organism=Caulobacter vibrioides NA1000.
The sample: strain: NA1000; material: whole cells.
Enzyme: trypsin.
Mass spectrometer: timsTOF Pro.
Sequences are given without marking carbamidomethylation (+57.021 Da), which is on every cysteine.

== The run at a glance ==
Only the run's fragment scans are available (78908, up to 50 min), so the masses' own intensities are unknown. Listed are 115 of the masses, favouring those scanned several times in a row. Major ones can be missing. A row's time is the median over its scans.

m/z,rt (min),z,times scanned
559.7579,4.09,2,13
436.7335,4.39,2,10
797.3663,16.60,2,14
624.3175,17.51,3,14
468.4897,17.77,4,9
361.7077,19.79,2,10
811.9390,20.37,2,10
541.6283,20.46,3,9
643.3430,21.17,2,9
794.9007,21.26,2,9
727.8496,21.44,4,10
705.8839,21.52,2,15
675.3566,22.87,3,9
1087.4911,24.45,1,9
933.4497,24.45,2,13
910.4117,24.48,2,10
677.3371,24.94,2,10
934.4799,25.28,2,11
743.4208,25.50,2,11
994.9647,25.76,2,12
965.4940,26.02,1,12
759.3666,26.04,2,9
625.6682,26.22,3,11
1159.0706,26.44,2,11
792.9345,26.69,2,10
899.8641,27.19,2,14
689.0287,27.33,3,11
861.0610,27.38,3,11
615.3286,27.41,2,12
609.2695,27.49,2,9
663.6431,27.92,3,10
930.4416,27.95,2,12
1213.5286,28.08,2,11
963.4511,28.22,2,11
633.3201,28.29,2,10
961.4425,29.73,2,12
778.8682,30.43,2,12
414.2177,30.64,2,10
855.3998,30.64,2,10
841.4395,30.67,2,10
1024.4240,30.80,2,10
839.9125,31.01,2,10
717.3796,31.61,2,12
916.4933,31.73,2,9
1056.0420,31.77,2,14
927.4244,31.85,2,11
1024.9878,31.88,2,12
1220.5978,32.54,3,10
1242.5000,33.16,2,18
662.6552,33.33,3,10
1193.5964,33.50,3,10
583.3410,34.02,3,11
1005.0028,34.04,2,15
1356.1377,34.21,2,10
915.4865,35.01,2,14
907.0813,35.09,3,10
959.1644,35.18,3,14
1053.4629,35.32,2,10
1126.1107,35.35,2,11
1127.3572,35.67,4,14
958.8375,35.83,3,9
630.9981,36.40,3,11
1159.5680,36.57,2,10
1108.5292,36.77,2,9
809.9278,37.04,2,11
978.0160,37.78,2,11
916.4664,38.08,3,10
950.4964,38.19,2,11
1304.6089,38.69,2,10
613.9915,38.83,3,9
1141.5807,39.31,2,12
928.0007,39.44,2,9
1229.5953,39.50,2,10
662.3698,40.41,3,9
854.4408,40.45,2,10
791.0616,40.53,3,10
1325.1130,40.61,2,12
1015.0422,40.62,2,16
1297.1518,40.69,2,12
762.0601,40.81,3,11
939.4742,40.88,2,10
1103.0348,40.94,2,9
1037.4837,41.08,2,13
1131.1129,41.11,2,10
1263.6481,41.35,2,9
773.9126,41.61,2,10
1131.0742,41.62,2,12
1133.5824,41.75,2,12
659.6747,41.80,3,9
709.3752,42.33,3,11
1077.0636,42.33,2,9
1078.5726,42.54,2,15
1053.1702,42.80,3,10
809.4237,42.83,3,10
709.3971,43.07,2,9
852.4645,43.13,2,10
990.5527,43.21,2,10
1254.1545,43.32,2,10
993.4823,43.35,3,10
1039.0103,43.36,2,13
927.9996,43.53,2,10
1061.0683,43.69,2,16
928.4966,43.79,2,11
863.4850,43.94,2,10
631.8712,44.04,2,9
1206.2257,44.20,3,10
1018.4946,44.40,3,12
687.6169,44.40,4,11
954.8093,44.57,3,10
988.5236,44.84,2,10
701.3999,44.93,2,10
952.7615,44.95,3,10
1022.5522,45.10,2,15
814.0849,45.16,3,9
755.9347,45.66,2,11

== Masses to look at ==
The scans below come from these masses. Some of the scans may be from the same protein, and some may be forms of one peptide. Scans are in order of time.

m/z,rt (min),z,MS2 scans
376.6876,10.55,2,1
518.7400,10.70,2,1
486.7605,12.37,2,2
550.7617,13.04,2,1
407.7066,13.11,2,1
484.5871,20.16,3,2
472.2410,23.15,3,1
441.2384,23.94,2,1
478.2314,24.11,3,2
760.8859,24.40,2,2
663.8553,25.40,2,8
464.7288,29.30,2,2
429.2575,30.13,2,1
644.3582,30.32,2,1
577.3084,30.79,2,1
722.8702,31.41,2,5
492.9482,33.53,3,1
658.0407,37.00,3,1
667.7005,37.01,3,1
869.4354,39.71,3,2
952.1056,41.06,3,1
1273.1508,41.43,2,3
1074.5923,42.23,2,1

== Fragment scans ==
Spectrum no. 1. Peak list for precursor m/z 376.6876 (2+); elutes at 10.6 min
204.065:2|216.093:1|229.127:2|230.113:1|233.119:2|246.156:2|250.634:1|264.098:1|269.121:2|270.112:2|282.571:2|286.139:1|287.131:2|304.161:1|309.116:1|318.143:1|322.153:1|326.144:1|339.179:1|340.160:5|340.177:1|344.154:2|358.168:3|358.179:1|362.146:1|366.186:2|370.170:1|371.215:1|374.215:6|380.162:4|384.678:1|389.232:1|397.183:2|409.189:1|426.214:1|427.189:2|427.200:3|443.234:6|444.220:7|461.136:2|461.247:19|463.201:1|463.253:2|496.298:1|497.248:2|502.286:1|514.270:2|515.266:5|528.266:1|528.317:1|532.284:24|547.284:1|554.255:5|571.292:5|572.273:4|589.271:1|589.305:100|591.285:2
Peptide candidates:
1) YGASQAR: 99%
Source protein: SalR-family ligand-binding transcriptional regulator (CCNA_02401, A0A0H3CAD0)
Peak labels: 589.305 -> y6+; 532.284 -> y5+; 461.247 -> y4+; 444.220 -> y4-NH3+; 374.215 -> y3+; 443.234 -> y4-H2O+; 571.292 -> y6-H2O+; 246.156 -> y2+; 229.127 -> y2-NH3+; 344.154 -> internal-GASQ; 514.270 -> y5-H2O+

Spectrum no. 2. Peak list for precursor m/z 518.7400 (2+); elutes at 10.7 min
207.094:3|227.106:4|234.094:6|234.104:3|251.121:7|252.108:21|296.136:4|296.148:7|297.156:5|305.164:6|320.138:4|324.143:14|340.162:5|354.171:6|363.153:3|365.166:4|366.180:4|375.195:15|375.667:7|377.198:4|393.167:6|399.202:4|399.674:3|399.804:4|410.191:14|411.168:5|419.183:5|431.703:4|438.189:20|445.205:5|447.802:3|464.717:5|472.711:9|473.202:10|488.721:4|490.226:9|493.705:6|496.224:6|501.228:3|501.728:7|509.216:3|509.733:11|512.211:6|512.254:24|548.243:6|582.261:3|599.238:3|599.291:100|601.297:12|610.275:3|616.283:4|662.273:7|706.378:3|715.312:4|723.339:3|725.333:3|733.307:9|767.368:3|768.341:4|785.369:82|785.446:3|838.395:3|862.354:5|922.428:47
Peptide candidates:
1) GGHWSHAER: 99%
Source protein: Gluconate 2-dehydrogenase (CCNA_02230, A0A0H3C9W1)
Peak labels: 599.291 -> y5+; 785.369 -> y6+; 922.428 -> y7+; 512.254 -> y4+; 252.108 -> b3+; 438.189 -> b4+; 375.195 -> y3+; 324.143 -> internal-HW; 410.191 -> a4+; 509.733 -> precursor-H2O++; 733.307 -> b7+; 490.226 -> y8++; 296.148 -> internal-HW-CO; 662.273 -> b6+; 234.094 -> b3-H2O+; 862.354 -> b8+; 296.136 -> internal-SHA; 768.341 -> y6-NH3+; 715.312 -> b7-H2O+; 582.261 -> y5-NH3+; 767.368 -> y6-H2O+

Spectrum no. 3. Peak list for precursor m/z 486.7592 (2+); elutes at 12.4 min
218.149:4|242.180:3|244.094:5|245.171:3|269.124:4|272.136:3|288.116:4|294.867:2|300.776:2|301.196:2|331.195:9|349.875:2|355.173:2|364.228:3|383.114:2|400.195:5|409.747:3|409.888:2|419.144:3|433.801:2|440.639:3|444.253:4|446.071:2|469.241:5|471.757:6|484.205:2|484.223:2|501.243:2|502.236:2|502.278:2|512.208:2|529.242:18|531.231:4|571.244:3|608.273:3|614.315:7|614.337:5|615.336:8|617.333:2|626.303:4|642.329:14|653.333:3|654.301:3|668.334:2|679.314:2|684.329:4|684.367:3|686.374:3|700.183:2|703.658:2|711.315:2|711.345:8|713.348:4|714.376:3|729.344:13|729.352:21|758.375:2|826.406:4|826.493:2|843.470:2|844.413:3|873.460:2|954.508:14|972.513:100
Peptide candidates:
1) RDQELSPK: 99%
Source protein: AcrR-family transcriptional regulator (CCNA_01235, A0A0H3C6V4)
Peak labels: 972.513 -> precursor+; 729.352 -> b6+; 529.242 -> b4+; 642.329 -> b5+; 331.195 -> y3+; 711.345 -> b6-H2O+; 400.195 -> b3+; 826.406 -> b7+; 272.136 -> b2+; 684.367 -> y6-NH3+; 512.208 -> b4-NH3+; 501.243 -> a4+

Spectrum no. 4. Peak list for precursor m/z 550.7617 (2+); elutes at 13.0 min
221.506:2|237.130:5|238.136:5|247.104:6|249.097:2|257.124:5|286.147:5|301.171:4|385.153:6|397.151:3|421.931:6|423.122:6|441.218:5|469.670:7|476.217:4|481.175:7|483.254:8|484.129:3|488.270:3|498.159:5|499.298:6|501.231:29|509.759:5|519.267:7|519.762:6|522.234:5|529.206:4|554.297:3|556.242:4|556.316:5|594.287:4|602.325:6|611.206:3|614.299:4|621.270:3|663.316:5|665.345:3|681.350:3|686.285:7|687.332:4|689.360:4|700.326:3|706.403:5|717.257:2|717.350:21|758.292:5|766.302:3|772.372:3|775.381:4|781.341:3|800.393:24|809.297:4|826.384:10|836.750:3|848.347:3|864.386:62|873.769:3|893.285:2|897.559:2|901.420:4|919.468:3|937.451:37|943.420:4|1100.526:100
Peptide candidates:
1) VHM[Oxidation]DDVAAAR: 90%
Source protein: SalR-family ligand-binding transcriptional regulator (CCNA_02401, A0A0H3CAD0)
Peak labels: 864.386 -> y8+; 937.451 -> y9-CH4SO+; 501.231 -> y9++; 800.393 -> y8-CH4SO+; 717.350 -> y7+; 602.325 -> y6+; 700.326 -> y7-NH3+

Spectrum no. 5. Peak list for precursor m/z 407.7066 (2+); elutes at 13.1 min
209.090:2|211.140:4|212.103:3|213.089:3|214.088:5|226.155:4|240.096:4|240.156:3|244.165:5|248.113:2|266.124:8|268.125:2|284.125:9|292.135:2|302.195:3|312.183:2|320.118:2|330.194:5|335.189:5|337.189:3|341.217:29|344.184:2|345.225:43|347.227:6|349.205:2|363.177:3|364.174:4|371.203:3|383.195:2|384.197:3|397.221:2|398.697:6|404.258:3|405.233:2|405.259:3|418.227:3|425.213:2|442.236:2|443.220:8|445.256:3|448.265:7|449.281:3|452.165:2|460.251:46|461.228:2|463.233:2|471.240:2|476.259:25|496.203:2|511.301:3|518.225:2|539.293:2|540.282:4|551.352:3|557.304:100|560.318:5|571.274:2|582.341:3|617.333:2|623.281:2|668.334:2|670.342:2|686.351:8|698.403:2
Peptide candidates:
1) QEPDAVR: 75%
2) anything else: 25%
Source protein: Chorismate synthase (aroC, B8H3W7), if the peptide is right
Peak labels: 557.304 -> y5+; 460.251 -> y4+; 345.225 -> y3+; 284.125 -> internal-PDA; 443.220 -> y4-NH3+; 686.351 -> y6+; 398.697 -> precursor-H2O++; 240.096 -> b2-H2O+; 540.282 -> y5-NH3+; 213.089 -> internal-PD; 539.293 -> y5-H2O+; 668.334 -> y6-H2O+; 383.195 -> internal-PDAV; 442.236 -> y4-H2O+

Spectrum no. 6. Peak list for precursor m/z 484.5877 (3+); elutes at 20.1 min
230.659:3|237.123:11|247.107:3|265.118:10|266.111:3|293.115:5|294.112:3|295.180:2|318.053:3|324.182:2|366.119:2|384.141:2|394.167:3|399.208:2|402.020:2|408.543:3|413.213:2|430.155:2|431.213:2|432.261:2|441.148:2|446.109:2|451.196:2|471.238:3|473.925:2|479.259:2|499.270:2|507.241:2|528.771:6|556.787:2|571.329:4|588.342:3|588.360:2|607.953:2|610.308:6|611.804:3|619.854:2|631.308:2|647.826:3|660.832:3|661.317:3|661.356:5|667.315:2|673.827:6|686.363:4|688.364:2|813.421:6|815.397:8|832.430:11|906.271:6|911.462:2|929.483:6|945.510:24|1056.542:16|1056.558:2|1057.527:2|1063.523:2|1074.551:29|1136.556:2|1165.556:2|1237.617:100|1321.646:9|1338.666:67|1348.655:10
Peptide candidates: no reliable match

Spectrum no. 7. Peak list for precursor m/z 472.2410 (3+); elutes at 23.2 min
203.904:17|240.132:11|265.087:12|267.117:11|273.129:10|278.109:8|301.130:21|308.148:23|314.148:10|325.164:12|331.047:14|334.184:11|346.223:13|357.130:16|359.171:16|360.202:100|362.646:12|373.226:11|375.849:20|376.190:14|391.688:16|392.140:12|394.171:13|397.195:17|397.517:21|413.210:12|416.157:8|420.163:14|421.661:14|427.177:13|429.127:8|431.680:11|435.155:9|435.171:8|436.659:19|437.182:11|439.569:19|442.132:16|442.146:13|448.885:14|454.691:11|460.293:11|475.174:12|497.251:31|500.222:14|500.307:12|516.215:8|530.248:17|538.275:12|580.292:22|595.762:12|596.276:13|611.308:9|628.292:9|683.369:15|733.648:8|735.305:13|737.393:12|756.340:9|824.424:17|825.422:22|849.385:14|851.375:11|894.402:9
Peptide candidates:
1) LLHYM[Oxidation]IMHQGR: 80%
2) LLHYMIM[Oxidation]HQGR: 5%
3) anything else: 15%
The site of the modification is ambiguous.
Source protein: Two-component response regulator (CCNA_02854, A0A0H3CBM5)
Peak labels, assuming the first: 360.202 -> y3+; 497.251 -> y4+; 824.424 -> y7-CH4SO+; 346.223 -> b3-H2O+; 628.292 -> y5+

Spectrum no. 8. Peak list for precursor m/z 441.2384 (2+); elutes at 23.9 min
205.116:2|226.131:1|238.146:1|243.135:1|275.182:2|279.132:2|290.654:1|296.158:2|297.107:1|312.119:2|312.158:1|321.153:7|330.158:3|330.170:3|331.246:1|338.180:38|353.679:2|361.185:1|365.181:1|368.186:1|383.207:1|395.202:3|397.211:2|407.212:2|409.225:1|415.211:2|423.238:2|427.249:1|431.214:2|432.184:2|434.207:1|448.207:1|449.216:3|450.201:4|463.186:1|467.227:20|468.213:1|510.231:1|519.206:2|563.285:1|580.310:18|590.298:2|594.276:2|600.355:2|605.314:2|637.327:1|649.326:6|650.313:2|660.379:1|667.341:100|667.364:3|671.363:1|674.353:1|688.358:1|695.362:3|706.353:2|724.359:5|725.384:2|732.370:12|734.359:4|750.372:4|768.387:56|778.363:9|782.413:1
Peptide candidates:
1) LTSLEYR: 99%
Source protein: Two-component response regulator (CCNA_02854, A0A0H3CBM5)
Peak labels: 667.341 -> y5+; 768.387 -> y6+; 338.180 -> y2+; 467.227 -> y3+; 580.310 -> y4+; 321.153 -> y2-NH3+; 649.326 -> y5-H2O+; 450.201 -> y3-NH3+; 750.372 -> y6-H2O+; 449.216 -> y3-H2O+; 431.214 -> internal-TSLE; 650.313 -> y5-NH3+; 290.654 -> y4++; 563.285 -> y4-NH3+; 243.135 -> internal-LE

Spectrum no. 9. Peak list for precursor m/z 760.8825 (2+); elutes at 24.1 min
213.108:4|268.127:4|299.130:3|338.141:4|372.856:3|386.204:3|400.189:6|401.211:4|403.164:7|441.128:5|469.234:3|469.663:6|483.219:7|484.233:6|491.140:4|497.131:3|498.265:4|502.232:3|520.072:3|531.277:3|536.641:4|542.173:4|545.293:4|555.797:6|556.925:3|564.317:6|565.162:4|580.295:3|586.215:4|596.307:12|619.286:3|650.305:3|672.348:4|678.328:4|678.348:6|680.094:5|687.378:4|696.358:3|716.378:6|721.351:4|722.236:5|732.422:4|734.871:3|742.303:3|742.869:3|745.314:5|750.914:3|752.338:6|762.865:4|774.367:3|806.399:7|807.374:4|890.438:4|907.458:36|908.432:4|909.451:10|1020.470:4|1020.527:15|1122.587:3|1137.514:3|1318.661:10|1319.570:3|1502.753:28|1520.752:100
Peptide candidates: unassigned

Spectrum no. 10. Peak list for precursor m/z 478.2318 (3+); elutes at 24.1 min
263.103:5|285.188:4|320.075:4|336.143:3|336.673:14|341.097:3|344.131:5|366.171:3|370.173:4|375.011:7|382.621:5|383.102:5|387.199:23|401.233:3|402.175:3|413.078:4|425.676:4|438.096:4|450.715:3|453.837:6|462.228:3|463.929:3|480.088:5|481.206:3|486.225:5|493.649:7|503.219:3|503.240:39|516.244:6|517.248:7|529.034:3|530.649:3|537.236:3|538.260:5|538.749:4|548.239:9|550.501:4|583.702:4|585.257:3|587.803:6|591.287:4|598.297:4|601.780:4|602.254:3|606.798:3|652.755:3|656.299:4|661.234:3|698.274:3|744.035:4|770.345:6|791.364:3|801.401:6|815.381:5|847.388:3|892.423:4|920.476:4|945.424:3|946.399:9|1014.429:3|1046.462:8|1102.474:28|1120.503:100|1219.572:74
Peptide candidates: none found

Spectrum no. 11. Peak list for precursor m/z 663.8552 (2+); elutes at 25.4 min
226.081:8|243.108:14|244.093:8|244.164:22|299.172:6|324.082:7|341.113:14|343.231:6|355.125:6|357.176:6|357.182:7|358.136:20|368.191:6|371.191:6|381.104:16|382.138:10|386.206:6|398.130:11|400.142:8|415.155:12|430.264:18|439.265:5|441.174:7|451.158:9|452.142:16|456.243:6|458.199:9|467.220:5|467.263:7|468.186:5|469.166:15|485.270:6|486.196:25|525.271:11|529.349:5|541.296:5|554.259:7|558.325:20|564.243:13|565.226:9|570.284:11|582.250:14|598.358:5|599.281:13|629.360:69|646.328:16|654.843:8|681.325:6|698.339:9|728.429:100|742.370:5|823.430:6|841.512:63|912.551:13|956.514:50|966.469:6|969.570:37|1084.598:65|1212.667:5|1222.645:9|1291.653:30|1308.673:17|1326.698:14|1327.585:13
Peptide candidates:
1) VAAEPSQDAALVR: 60%
2) anything else: 40%
Source protein: Uncharacterized protein (CCNA_02948, A0A0H3CAD6), if the peptide is right
Peak labels: 956.514 -> y9+; 1326.698 -> precursor+; 570.284 -> y11-NH3++; 654.843 -> precursor-H2O++; 371.191 -> b4+; 529.349 -> y5+

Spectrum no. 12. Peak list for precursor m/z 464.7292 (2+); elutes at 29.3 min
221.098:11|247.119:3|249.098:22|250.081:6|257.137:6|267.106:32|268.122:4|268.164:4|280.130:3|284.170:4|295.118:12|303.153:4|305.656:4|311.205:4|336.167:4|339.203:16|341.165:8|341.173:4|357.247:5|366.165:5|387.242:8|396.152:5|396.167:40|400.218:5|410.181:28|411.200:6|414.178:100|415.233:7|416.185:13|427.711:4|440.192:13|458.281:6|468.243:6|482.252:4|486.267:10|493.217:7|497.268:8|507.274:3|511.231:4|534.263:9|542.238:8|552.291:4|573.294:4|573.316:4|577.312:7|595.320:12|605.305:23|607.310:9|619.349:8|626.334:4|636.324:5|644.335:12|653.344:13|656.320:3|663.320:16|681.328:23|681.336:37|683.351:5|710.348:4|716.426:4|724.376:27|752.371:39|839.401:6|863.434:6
Peptide candidates:
1) EHFPLGASA: 98%
Source protein: Chorismate synthase (aroC, B8H3W7)
Peak labels: 414.178 -> b3+; 396.167 -> b3-H2O+; 752.371 -> b7+; 681.336 -> b6+; 267.106 -> b2+; 724.376 -> a7+; 249.098 -> b2-H2O+; 339.203 -> internal-PLGA; 663.320 -> b6-H2O+; 653.344 -> a6+; 644.335 -> y7-H2O+; 497.268 -> y6-H2O+; 415.233 -> internal-FPLG; 493.217 -> b4-H2O+; 839.401 -> b8+; 411.200 -> b8-H2O++; 400.218 -> y5-H2O+; 341.173 -> b6++; 511.231 -> b4+; 268.164 -> internal-PLG

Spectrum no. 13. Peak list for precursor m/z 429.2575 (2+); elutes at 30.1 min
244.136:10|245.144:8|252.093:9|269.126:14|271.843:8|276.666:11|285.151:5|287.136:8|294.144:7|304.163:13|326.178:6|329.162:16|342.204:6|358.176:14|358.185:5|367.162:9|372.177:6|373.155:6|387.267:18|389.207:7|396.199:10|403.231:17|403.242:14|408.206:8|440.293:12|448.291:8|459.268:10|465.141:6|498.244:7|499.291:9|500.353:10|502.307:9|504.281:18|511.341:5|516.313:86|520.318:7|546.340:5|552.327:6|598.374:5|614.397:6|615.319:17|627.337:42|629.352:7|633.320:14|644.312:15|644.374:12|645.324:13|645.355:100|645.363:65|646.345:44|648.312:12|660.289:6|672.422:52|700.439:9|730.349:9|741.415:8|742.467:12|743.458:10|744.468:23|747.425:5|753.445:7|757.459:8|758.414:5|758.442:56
Peptide candidates:
1) VLELVER: 99%
Source protein: AcrR-family transcriptional regulator (CCNA_01235, A0A0H3C6V4)
Peak labels: 645.355 -> y5+; 516.313 -> y4+; 758.442 -> y6+; 403.231 -> y3+; 304.163 -> y2+; 499.291 -> y4-NH3+; 287.136 -> y2-NH3+; 741.415 -> y6-NH3+; 342.204 -> b3+

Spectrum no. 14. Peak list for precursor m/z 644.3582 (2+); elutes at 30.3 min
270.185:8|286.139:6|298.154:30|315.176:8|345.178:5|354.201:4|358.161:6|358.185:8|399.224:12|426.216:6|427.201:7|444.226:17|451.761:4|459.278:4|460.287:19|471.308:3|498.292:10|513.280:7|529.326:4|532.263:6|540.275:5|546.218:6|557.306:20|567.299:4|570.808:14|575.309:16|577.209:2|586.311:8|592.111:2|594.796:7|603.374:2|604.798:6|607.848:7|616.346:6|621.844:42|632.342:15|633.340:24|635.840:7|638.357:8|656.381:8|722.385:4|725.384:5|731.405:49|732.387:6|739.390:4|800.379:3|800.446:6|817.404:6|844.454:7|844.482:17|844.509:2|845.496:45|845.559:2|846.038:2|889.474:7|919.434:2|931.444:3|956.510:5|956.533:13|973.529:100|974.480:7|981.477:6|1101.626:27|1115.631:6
Peptide candidates:
1) WKEIVGDTLAR: 99%
Source protein: Conserved hypothetical cytosolic protein (CCNA_00380, A0A0H3C5R2)
Peak labels: 973.529 -> y9+; 731.405 -> y7+; 298.154 -> b2-NH3+; 1101.626 -> y10+; 557.306 -> b4+; 460.287 -> y4+; 844.482 -> y8+; 444.226 -> b3+; 575.309 -> y5+; 632.342 -> y6+; 399.224 -> internal-EIVG; 315.176 -> b2+; 656.381 -> b5+; 638.357 -> b5-H2O+; 427.201 -> b3-NH3+; 635.840 -> precursor-NH3++; 426.216 -> b3-H2O+; 540.275 -> b4-NH3+; 956.510 -> y9-NH3+

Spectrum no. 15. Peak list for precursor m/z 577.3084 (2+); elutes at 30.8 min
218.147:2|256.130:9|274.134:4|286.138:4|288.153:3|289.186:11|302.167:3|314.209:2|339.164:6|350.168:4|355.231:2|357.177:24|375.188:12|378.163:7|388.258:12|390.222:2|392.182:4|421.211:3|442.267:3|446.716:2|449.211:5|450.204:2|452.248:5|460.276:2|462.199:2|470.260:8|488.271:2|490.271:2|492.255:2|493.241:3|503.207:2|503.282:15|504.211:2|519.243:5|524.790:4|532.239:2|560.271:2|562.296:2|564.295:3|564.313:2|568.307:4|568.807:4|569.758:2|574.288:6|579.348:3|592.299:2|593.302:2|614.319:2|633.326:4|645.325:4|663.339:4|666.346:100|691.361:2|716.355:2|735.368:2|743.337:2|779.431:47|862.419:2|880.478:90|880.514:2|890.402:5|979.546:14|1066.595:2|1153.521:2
Peptide candidates:
1) SSVTIYDVAAK: 99%
Source protein: SalR-family ligand-binding transcriptional regulator (CCNA_02401, A0A0H3CAD0)
Peak labels: 666.346 -> y6+; 880.478 -> y8+; 779.431 -> y7+; 357.177 -> b4-H2O+; 503.282 -> y5+; 979.546 -> y9+; 388.258 -> y4+; 375.188 -> b4+; 289.186 -> y3+; 256.130 -> b3-H2O+; 470.260 -> b5-H2O+; 568.807 -> precursor-H2O++ isotope; 392.182 -> internal-IYD; 633.326 -> b6-H2O+; 568.307 -> precursor-H2O++; 286.138 -> internal-DVA; 524.790 -> y10-H2O++; 288.153 -> internal-SVT; 488.271 -> b5+; 490.271 -> y9++; 314.209 -> internal-VTI; 460.276 -> a5+; 390.222 -> y7++; 218.147 -> y2+

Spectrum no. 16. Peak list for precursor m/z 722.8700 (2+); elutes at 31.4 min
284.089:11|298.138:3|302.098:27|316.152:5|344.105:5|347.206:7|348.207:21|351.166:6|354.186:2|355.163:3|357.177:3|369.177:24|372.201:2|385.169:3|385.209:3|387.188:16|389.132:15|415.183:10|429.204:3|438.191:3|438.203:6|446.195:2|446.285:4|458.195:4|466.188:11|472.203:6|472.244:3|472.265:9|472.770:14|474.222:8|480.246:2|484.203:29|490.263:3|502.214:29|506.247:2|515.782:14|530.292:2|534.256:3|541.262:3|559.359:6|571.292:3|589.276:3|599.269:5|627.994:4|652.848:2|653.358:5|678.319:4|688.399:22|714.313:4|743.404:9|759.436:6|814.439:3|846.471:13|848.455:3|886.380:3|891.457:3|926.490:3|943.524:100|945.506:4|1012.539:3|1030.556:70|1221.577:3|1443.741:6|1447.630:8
Peptide candidates:
1) EGDISPSAELVATR: 99%
Source protein: AcrR-family transcriptional regulator (CCNA_01235, A0A0H3C6V4)
Peak labels: 943.524 -> y9+; 1030.556 -> y10+; 502.214 -> b5+; 484.203 -> b5-H2O+; 302.098 -> b3+; 688.399 -> y6+; 387.188 -> a4+; 515.782 -> y10++; 846.471 -> y8+; 284.089 -> b3-H2O+; 415.183 -> b4+; 472.265 -> y9++; 474.222 -> a5+; 347.206 -> y3+; 759.436 -> y7+; 559.359 -> y5+; 316.152 -> internal-DIS; 599.269 -> b6+; 1012.539 -> y10-H2O+; 298.138 -> internal-DIS-H2O; 385.209 -> internal-ISPS; 886.380 -> b9+; 926.490 -> y9-NH3+

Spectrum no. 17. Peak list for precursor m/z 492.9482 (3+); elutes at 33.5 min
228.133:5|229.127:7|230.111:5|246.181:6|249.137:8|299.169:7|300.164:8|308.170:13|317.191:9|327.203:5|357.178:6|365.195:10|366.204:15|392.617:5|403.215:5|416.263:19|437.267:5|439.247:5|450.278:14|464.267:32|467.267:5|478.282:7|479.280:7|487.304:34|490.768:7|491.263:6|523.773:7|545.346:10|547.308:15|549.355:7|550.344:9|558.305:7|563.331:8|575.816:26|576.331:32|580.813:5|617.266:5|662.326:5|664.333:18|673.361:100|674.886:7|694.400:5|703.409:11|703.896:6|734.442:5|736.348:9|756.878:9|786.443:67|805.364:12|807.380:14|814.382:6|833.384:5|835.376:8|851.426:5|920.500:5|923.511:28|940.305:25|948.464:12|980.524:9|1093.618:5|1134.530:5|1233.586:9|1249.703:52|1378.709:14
Peptide candidates:
1) AGVVGLGHIGEAVAAR: 99%
Source protein: Gluconate 2-dehydrogenase (CCNA_02230, A0A0H3C9W1)
Peak labels: 673.361 -> y7+; 786.443 -> y8+; 1249.703 -> y13+; 487.304 -> y5+; 923.511 -> y9+; 575.816 -> y12++; 416.263 -> y4+; 547.308 -> y11++; 308.170 -> internal-LGH; 703.409 -> y15++; 365.195 -> internal-GLGH; 317.191 -> y3+; 980.524 -> y10+; 300.164 -> y3-NH3+; 674.886 -> y14++; 229.127 -> y2-NH3+; 490.768 -> y10++; 357.178 -> internal-GEAV; 327.203 -> b4+; 694.400 -> y15-H2O++; 580.813 -> b13++; 228.133 -> b3+; 1093.618 -> y11+

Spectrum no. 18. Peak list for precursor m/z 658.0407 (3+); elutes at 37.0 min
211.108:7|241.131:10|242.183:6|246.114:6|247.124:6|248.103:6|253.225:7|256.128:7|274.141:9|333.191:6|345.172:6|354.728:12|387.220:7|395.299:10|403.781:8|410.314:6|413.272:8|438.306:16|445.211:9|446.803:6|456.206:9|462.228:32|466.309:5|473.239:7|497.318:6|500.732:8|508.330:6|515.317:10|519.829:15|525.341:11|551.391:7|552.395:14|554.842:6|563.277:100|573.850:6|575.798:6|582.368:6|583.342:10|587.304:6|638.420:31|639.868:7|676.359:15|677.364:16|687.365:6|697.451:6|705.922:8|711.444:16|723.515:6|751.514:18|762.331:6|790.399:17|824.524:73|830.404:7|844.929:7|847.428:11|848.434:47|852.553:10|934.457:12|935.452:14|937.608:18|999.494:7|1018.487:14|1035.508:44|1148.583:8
Peptide candidates:
1) SVSLKPVLITSGNLTEASR: 99%
Source protein: Inositol ABC transporter, periplasmic inositol-binding protein IbpA (ibpA, A0A0H3C834)
Peak labels: 563.277 -> y5+; 824.524 -> b8+; 1035.508 -> y10+; 462.228 -> y4+; 937.608 -> b9+; 790.399 -> y7+; 438.306 -> internal-LKPV; 711.444 -> b7+; 519.829 -> b10++; 676.359 -> y6+; 1018.487 -> y10-NH3+; 934.457 -> y9+; 847.428 -> y8+; 583.342 -> b12-NH3++; 515.317 -> b5+; 445.211 -> y4-NH3+; 274.141 -> b3+; 1148.583 -> y11+; 256.128 -> b3-H2O+; 387.220 -> b4+; 639.868 -> b13-H2O++; 830.404 -> y8-NH3+; 333.191 -> y3+; 554.842 -> b11-NH3++

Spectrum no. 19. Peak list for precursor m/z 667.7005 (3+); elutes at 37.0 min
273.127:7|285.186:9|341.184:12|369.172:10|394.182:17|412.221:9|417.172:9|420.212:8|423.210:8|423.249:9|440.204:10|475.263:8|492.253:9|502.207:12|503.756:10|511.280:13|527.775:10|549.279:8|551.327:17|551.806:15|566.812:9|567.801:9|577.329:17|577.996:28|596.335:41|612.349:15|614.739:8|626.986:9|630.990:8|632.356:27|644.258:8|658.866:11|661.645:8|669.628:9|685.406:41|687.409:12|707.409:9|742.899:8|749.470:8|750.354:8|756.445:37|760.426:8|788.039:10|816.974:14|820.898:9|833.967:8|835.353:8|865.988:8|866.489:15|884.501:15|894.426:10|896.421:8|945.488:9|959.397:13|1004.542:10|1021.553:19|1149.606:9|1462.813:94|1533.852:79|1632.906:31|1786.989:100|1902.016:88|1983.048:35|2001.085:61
Peptide candidates:
1) VDGPVASLIQHQAPQITAR: 99%
Source protein: Conserved hypothetical cytosolic protein (CCNA_00380, A0A0H3C5R2)
Peak labels: 1786.989 -> y17+; 1462.813 -> y13+; 1902.016 -> y18+; 1533.852 -> y14+; 2001.085 -> precursor+; 685.406 -> y6+; 596.335 -> y17+++; 756.445 -> y7+; 1632.906 -> y15+; 1021.553 -> y9+; 394.182 -> internal-QHQ; 577.329 -> y16+++; 884.501 -> y8+; 866.489 -> y8-H2O+; 816.974 -> y15++; 511.280 -> y9++; 341.184 -> a4+; 369.172 -> b4+; 1004.542 -> y9-NH3+; 1149.606 -> y10+

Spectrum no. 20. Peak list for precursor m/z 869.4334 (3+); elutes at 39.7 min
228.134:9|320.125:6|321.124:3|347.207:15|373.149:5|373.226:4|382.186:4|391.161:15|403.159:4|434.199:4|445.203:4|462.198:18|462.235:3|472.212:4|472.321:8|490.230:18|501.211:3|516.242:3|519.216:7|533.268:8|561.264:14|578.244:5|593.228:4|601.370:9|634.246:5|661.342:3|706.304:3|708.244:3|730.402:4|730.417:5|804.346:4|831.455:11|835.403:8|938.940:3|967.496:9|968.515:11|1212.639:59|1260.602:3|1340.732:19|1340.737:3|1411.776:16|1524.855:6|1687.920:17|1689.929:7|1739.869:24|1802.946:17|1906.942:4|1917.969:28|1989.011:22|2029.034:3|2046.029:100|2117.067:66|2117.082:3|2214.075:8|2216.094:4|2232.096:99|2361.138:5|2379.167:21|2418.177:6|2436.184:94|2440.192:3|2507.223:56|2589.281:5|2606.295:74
Peptide candidates:
1) VAGFDAGADDYLAKPFHTEELLAR: 99%
Source protein: Two-component response regulator (CCNA_02854, A0A0H3CBM5)
Peak labels: 2046.029 -> y18+; 2232.096 -> y20+; 2436.184 -> y22+; 2606.295 -> precursor+; 2117.067 -> y19+; 1212.639 -> y10+; 2507.223 -> y23+; 1917.969 -> y16+; 1989.011 -> y17+; 2379.167 -> y21+; 1340.732 -> y11+; 490.230 -> b5+; 1687.920 -> y14+; 1802.946 -> y15+; 1411.776 -> y12+; 391.161 -> internal-AGFD; 561.264 -> b6+; 831.455 -> y7+; 968.515 -> y8+; 601.370 -> y5+; 228.134 -> b3+; 533.268 -> a6+; 472.321 -> y4+; 2214.075 -> y20-H2O+; 1524.855 -> y13+; 2418.177 -> y22-H2O+; 320.125 -> internal-GFD; 2361.138 -> b22+; 382.186 -> internal-PFH; 804.346 -> b9+; 373.226 -> internal-KPF; 462.235 -> a5+; 938.940 -> b18++

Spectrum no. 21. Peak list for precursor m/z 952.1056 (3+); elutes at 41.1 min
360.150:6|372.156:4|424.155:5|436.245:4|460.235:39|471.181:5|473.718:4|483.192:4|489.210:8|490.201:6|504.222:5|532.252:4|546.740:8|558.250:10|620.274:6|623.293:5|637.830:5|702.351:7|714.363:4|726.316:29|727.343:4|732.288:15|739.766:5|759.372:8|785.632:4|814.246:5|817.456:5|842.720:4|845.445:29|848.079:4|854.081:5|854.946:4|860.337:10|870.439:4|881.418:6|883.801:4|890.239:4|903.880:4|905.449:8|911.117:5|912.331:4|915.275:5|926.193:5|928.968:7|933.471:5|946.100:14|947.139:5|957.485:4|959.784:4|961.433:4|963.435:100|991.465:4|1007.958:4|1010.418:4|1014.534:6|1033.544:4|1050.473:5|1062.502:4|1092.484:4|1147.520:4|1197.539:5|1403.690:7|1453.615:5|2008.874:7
Peptide candidates:
1) VGVPTDYLSVQNEPDFEPENYPGMR picked at isotope +1: 85%
2) anything else: 15%
Source protein: Glucosylceramidase (CCNA_01833, A0A0H3C8X1)
Peak labels: 963.435 -> y8+; 460.235 -> y4+; 845.445 -> b8+; 726.316 -> y12++; 946.100 -> precursor-NH3+++; 546.740 -> y9++; 2008.874 -> y17+; 620.274 -> y10++; 623.293 -> y5+; 1092.484 -> y9+; 961.433 -> y16++

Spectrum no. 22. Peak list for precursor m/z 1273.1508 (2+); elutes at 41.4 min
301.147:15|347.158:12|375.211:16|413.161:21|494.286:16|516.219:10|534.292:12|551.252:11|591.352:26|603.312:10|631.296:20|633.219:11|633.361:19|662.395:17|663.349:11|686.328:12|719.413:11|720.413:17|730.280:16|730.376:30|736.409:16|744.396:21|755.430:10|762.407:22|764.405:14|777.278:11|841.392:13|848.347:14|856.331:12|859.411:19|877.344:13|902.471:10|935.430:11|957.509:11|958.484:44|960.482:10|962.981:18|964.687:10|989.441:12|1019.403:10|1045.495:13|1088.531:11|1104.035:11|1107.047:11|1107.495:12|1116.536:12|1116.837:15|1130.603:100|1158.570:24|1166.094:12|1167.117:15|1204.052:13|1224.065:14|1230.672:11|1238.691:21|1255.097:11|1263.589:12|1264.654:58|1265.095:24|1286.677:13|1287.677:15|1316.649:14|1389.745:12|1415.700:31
Peptide candidates:
1) AGSSTGAVVEVEATGVPAGWGAPLYAK: 90%
Source protein: Chorismate synthase (aroC, B8H3W7)
Peak labels: 1130.603 -> y11+; 1264.654 -> precursor-NH3++; 958.484 -> b11+; 1415.700 -> b16+; 730.376 -> b9+; 591.352 -> y5+; 1158.570 -> b13+; 631.296 -> b8+; 859.411 -> b10+; 662.395 -> y6+; 1287.677 -> y13+ isotope; 1316.649 -> b15+; 1286.677 -> y13+; 841.392 -> b10-H2O+; 719.413 -> y7+; 603.312 -> a8+

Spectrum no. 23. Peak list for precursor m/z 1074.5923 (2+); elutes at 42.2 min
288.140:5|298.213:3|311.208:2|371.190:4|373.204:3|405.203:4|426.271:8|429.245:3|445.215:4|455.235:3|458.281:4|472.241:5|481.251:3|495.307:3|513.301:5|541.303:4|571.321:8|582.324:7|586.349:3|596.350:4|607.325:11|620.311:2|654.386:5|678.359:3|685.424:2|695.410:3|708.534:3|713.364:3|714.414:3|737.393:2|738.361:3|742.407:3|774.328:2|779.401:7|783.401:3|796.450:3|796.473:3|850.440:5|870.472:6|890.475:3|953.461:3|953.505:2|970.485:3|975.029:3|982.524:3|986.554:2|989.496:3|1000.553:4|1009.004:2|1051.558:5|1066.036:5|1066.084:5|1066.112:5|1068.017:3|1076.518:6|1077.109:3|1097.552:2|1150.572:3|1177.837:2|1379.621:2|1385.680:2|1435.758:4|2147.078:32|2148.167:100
Peptide candidates:
1) IALAGSTVTGQVSLATAEVGFR: 90%
Source protein: Organic hydroperoxide resistance protein (CCNA_00963, A0A0H3C6V9)
Peak labels: 2148.167 -> precursor+; 607.325 -> y5+; 426.271 -> b5+; 779.401 -> y7+; 1066.084 -> precursor-NH3++; 513.301 -> b6+; 850.440 -> y8+; 596.350 -> b7-H2O+; 1435.758 -> y14+; 796.450 -> b9-H2O+; 982.524 -> y20++; 695.410 -> b8-H2O+; 678.359 -> y6+; 298.213 -> b3+; 890.475 -> y18++

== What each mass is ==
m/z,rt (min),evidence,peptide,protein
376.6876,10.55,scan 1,YGASQAR,SalR-family ligand-binding transcriptional regulator (A0A0H3CAD0)
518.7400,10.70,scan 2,GGHWSHAER,Gluconate 2-dehydrogenase (A0A0H3C9W1)
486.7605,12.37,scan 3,RDQELSPK,AcrR-family transcriptional regulator (A0A0H3C6V4)
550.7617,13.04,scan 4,VHM[Oxidation]DDVAAAR,SalR-family ligand-binding transcriptional regulator (A0A0H3CAD0)
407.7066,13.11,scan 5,QEPDAVR (uncertain),"aroC, if the peptide is right"
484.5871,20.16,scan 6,unknown,-
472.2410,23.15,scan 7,LLHYM[Oxidation]IMHQGR (site uncertain),Two-component response regulator (A0A0H3CBM5)
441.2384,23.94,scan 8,LTSLEYR,Two-component response regulator (A0A0H3CBM5)
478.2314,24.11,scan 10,unknown,-
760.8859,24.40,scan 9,unknown,-
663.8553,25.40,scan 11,VAAEPSQDAALVR (uncertain),"Uncharacterized protein (A0A0H3CAD6), if the peptide is right"
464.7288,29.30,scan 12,EHFPLGASA,aroC
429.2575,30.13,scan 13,VLELVER,AcrR-family transcriptional regulator (A0A0H3C6V4)
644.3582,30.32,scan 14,WKEIVGDTLAR,Conserved hypothetical cytosolic protein (A0A0H3C5R2)
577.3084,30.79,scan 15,SSVTIYDVAAK,SalR-family ligand-binding transcriptional regulator (A0A0H3CAD0)
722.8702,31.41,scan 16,EGDISPSAELVATR,AcrR-family transcriptional regulator (A0A0H3C6V4)
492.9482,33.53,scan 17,AGVVGLGHIGEAVAAR,Gluconate 2-dehydrogenase (A0A0H3C9W1)
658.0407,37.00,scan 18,SVSLKPVLITSGNLTEASR,ibpA
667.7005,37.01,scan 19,VDGPVASLIQHQAPQITAR,Conserved hypothetical cytosolic protein (A0A0H3C5R2)
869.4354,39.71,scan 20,VAGFDAGADDYLAKPFHTEELLAR,Two-component response regulator (A0A0H3CBM5)
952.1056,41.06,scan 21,VGVPTDYLSVQNEPDFEPENYPGMR picked at isotope +1,Glucosylceramidase (A0A0H3C8X1)
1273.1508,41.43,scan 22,AGSSTGAVVEVEATGVPAGWGAPLYAK,aroC
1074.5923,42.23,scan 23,IALAGSTVTGQVSLATAEVGFR,Organic hydroperoxide resistance protein (A0A0H3C6V9)

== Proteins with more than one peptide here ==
- Scans 1, 4 and 15: 3 peptides of SalR-family ligand-binding transcriptional regulator (CCNA_02401, A0A0H3CAD0). These scans cover residues 2-12, 170-179 and 202-208 of its 350 residues.
- Scans 2 and 17: 2 peptides of Gluconate 2-dehydrogenase (CCNA_02230, A0A0H3C9W1). These scans cover residues 133-141 and 153-168 of its 319 residues.
- Scans 3, 13 and 16: 3 peptides of AcrR-family transcriptional regulator (CCNA_01235, A0A0H3C6V4). These scans cover residues 45-58, 105-111 and 183-190 of its 210 residues.
- Scans 7, 8 and 20: 3 peptides of Two-component response regulator (CCNA_02854, A0A0H3CBM5). These scans cover residues 88-111 and 150-167 of its 225 residues.
- Scans 12 and 22: 2 peptides of Chorismate synthase (aroC, B8H3W7). These scans cover residues 204-230 and 364-372 of its 372 residues. Scan 5 may belong here too.
- Scans 14 and 19: 2 peptides of Conserved hypothetical cytosolic protein (CCNA_00380, A0A0H3C5R2). These scans cover residues 56-66 and 88-106 of its 179 residues.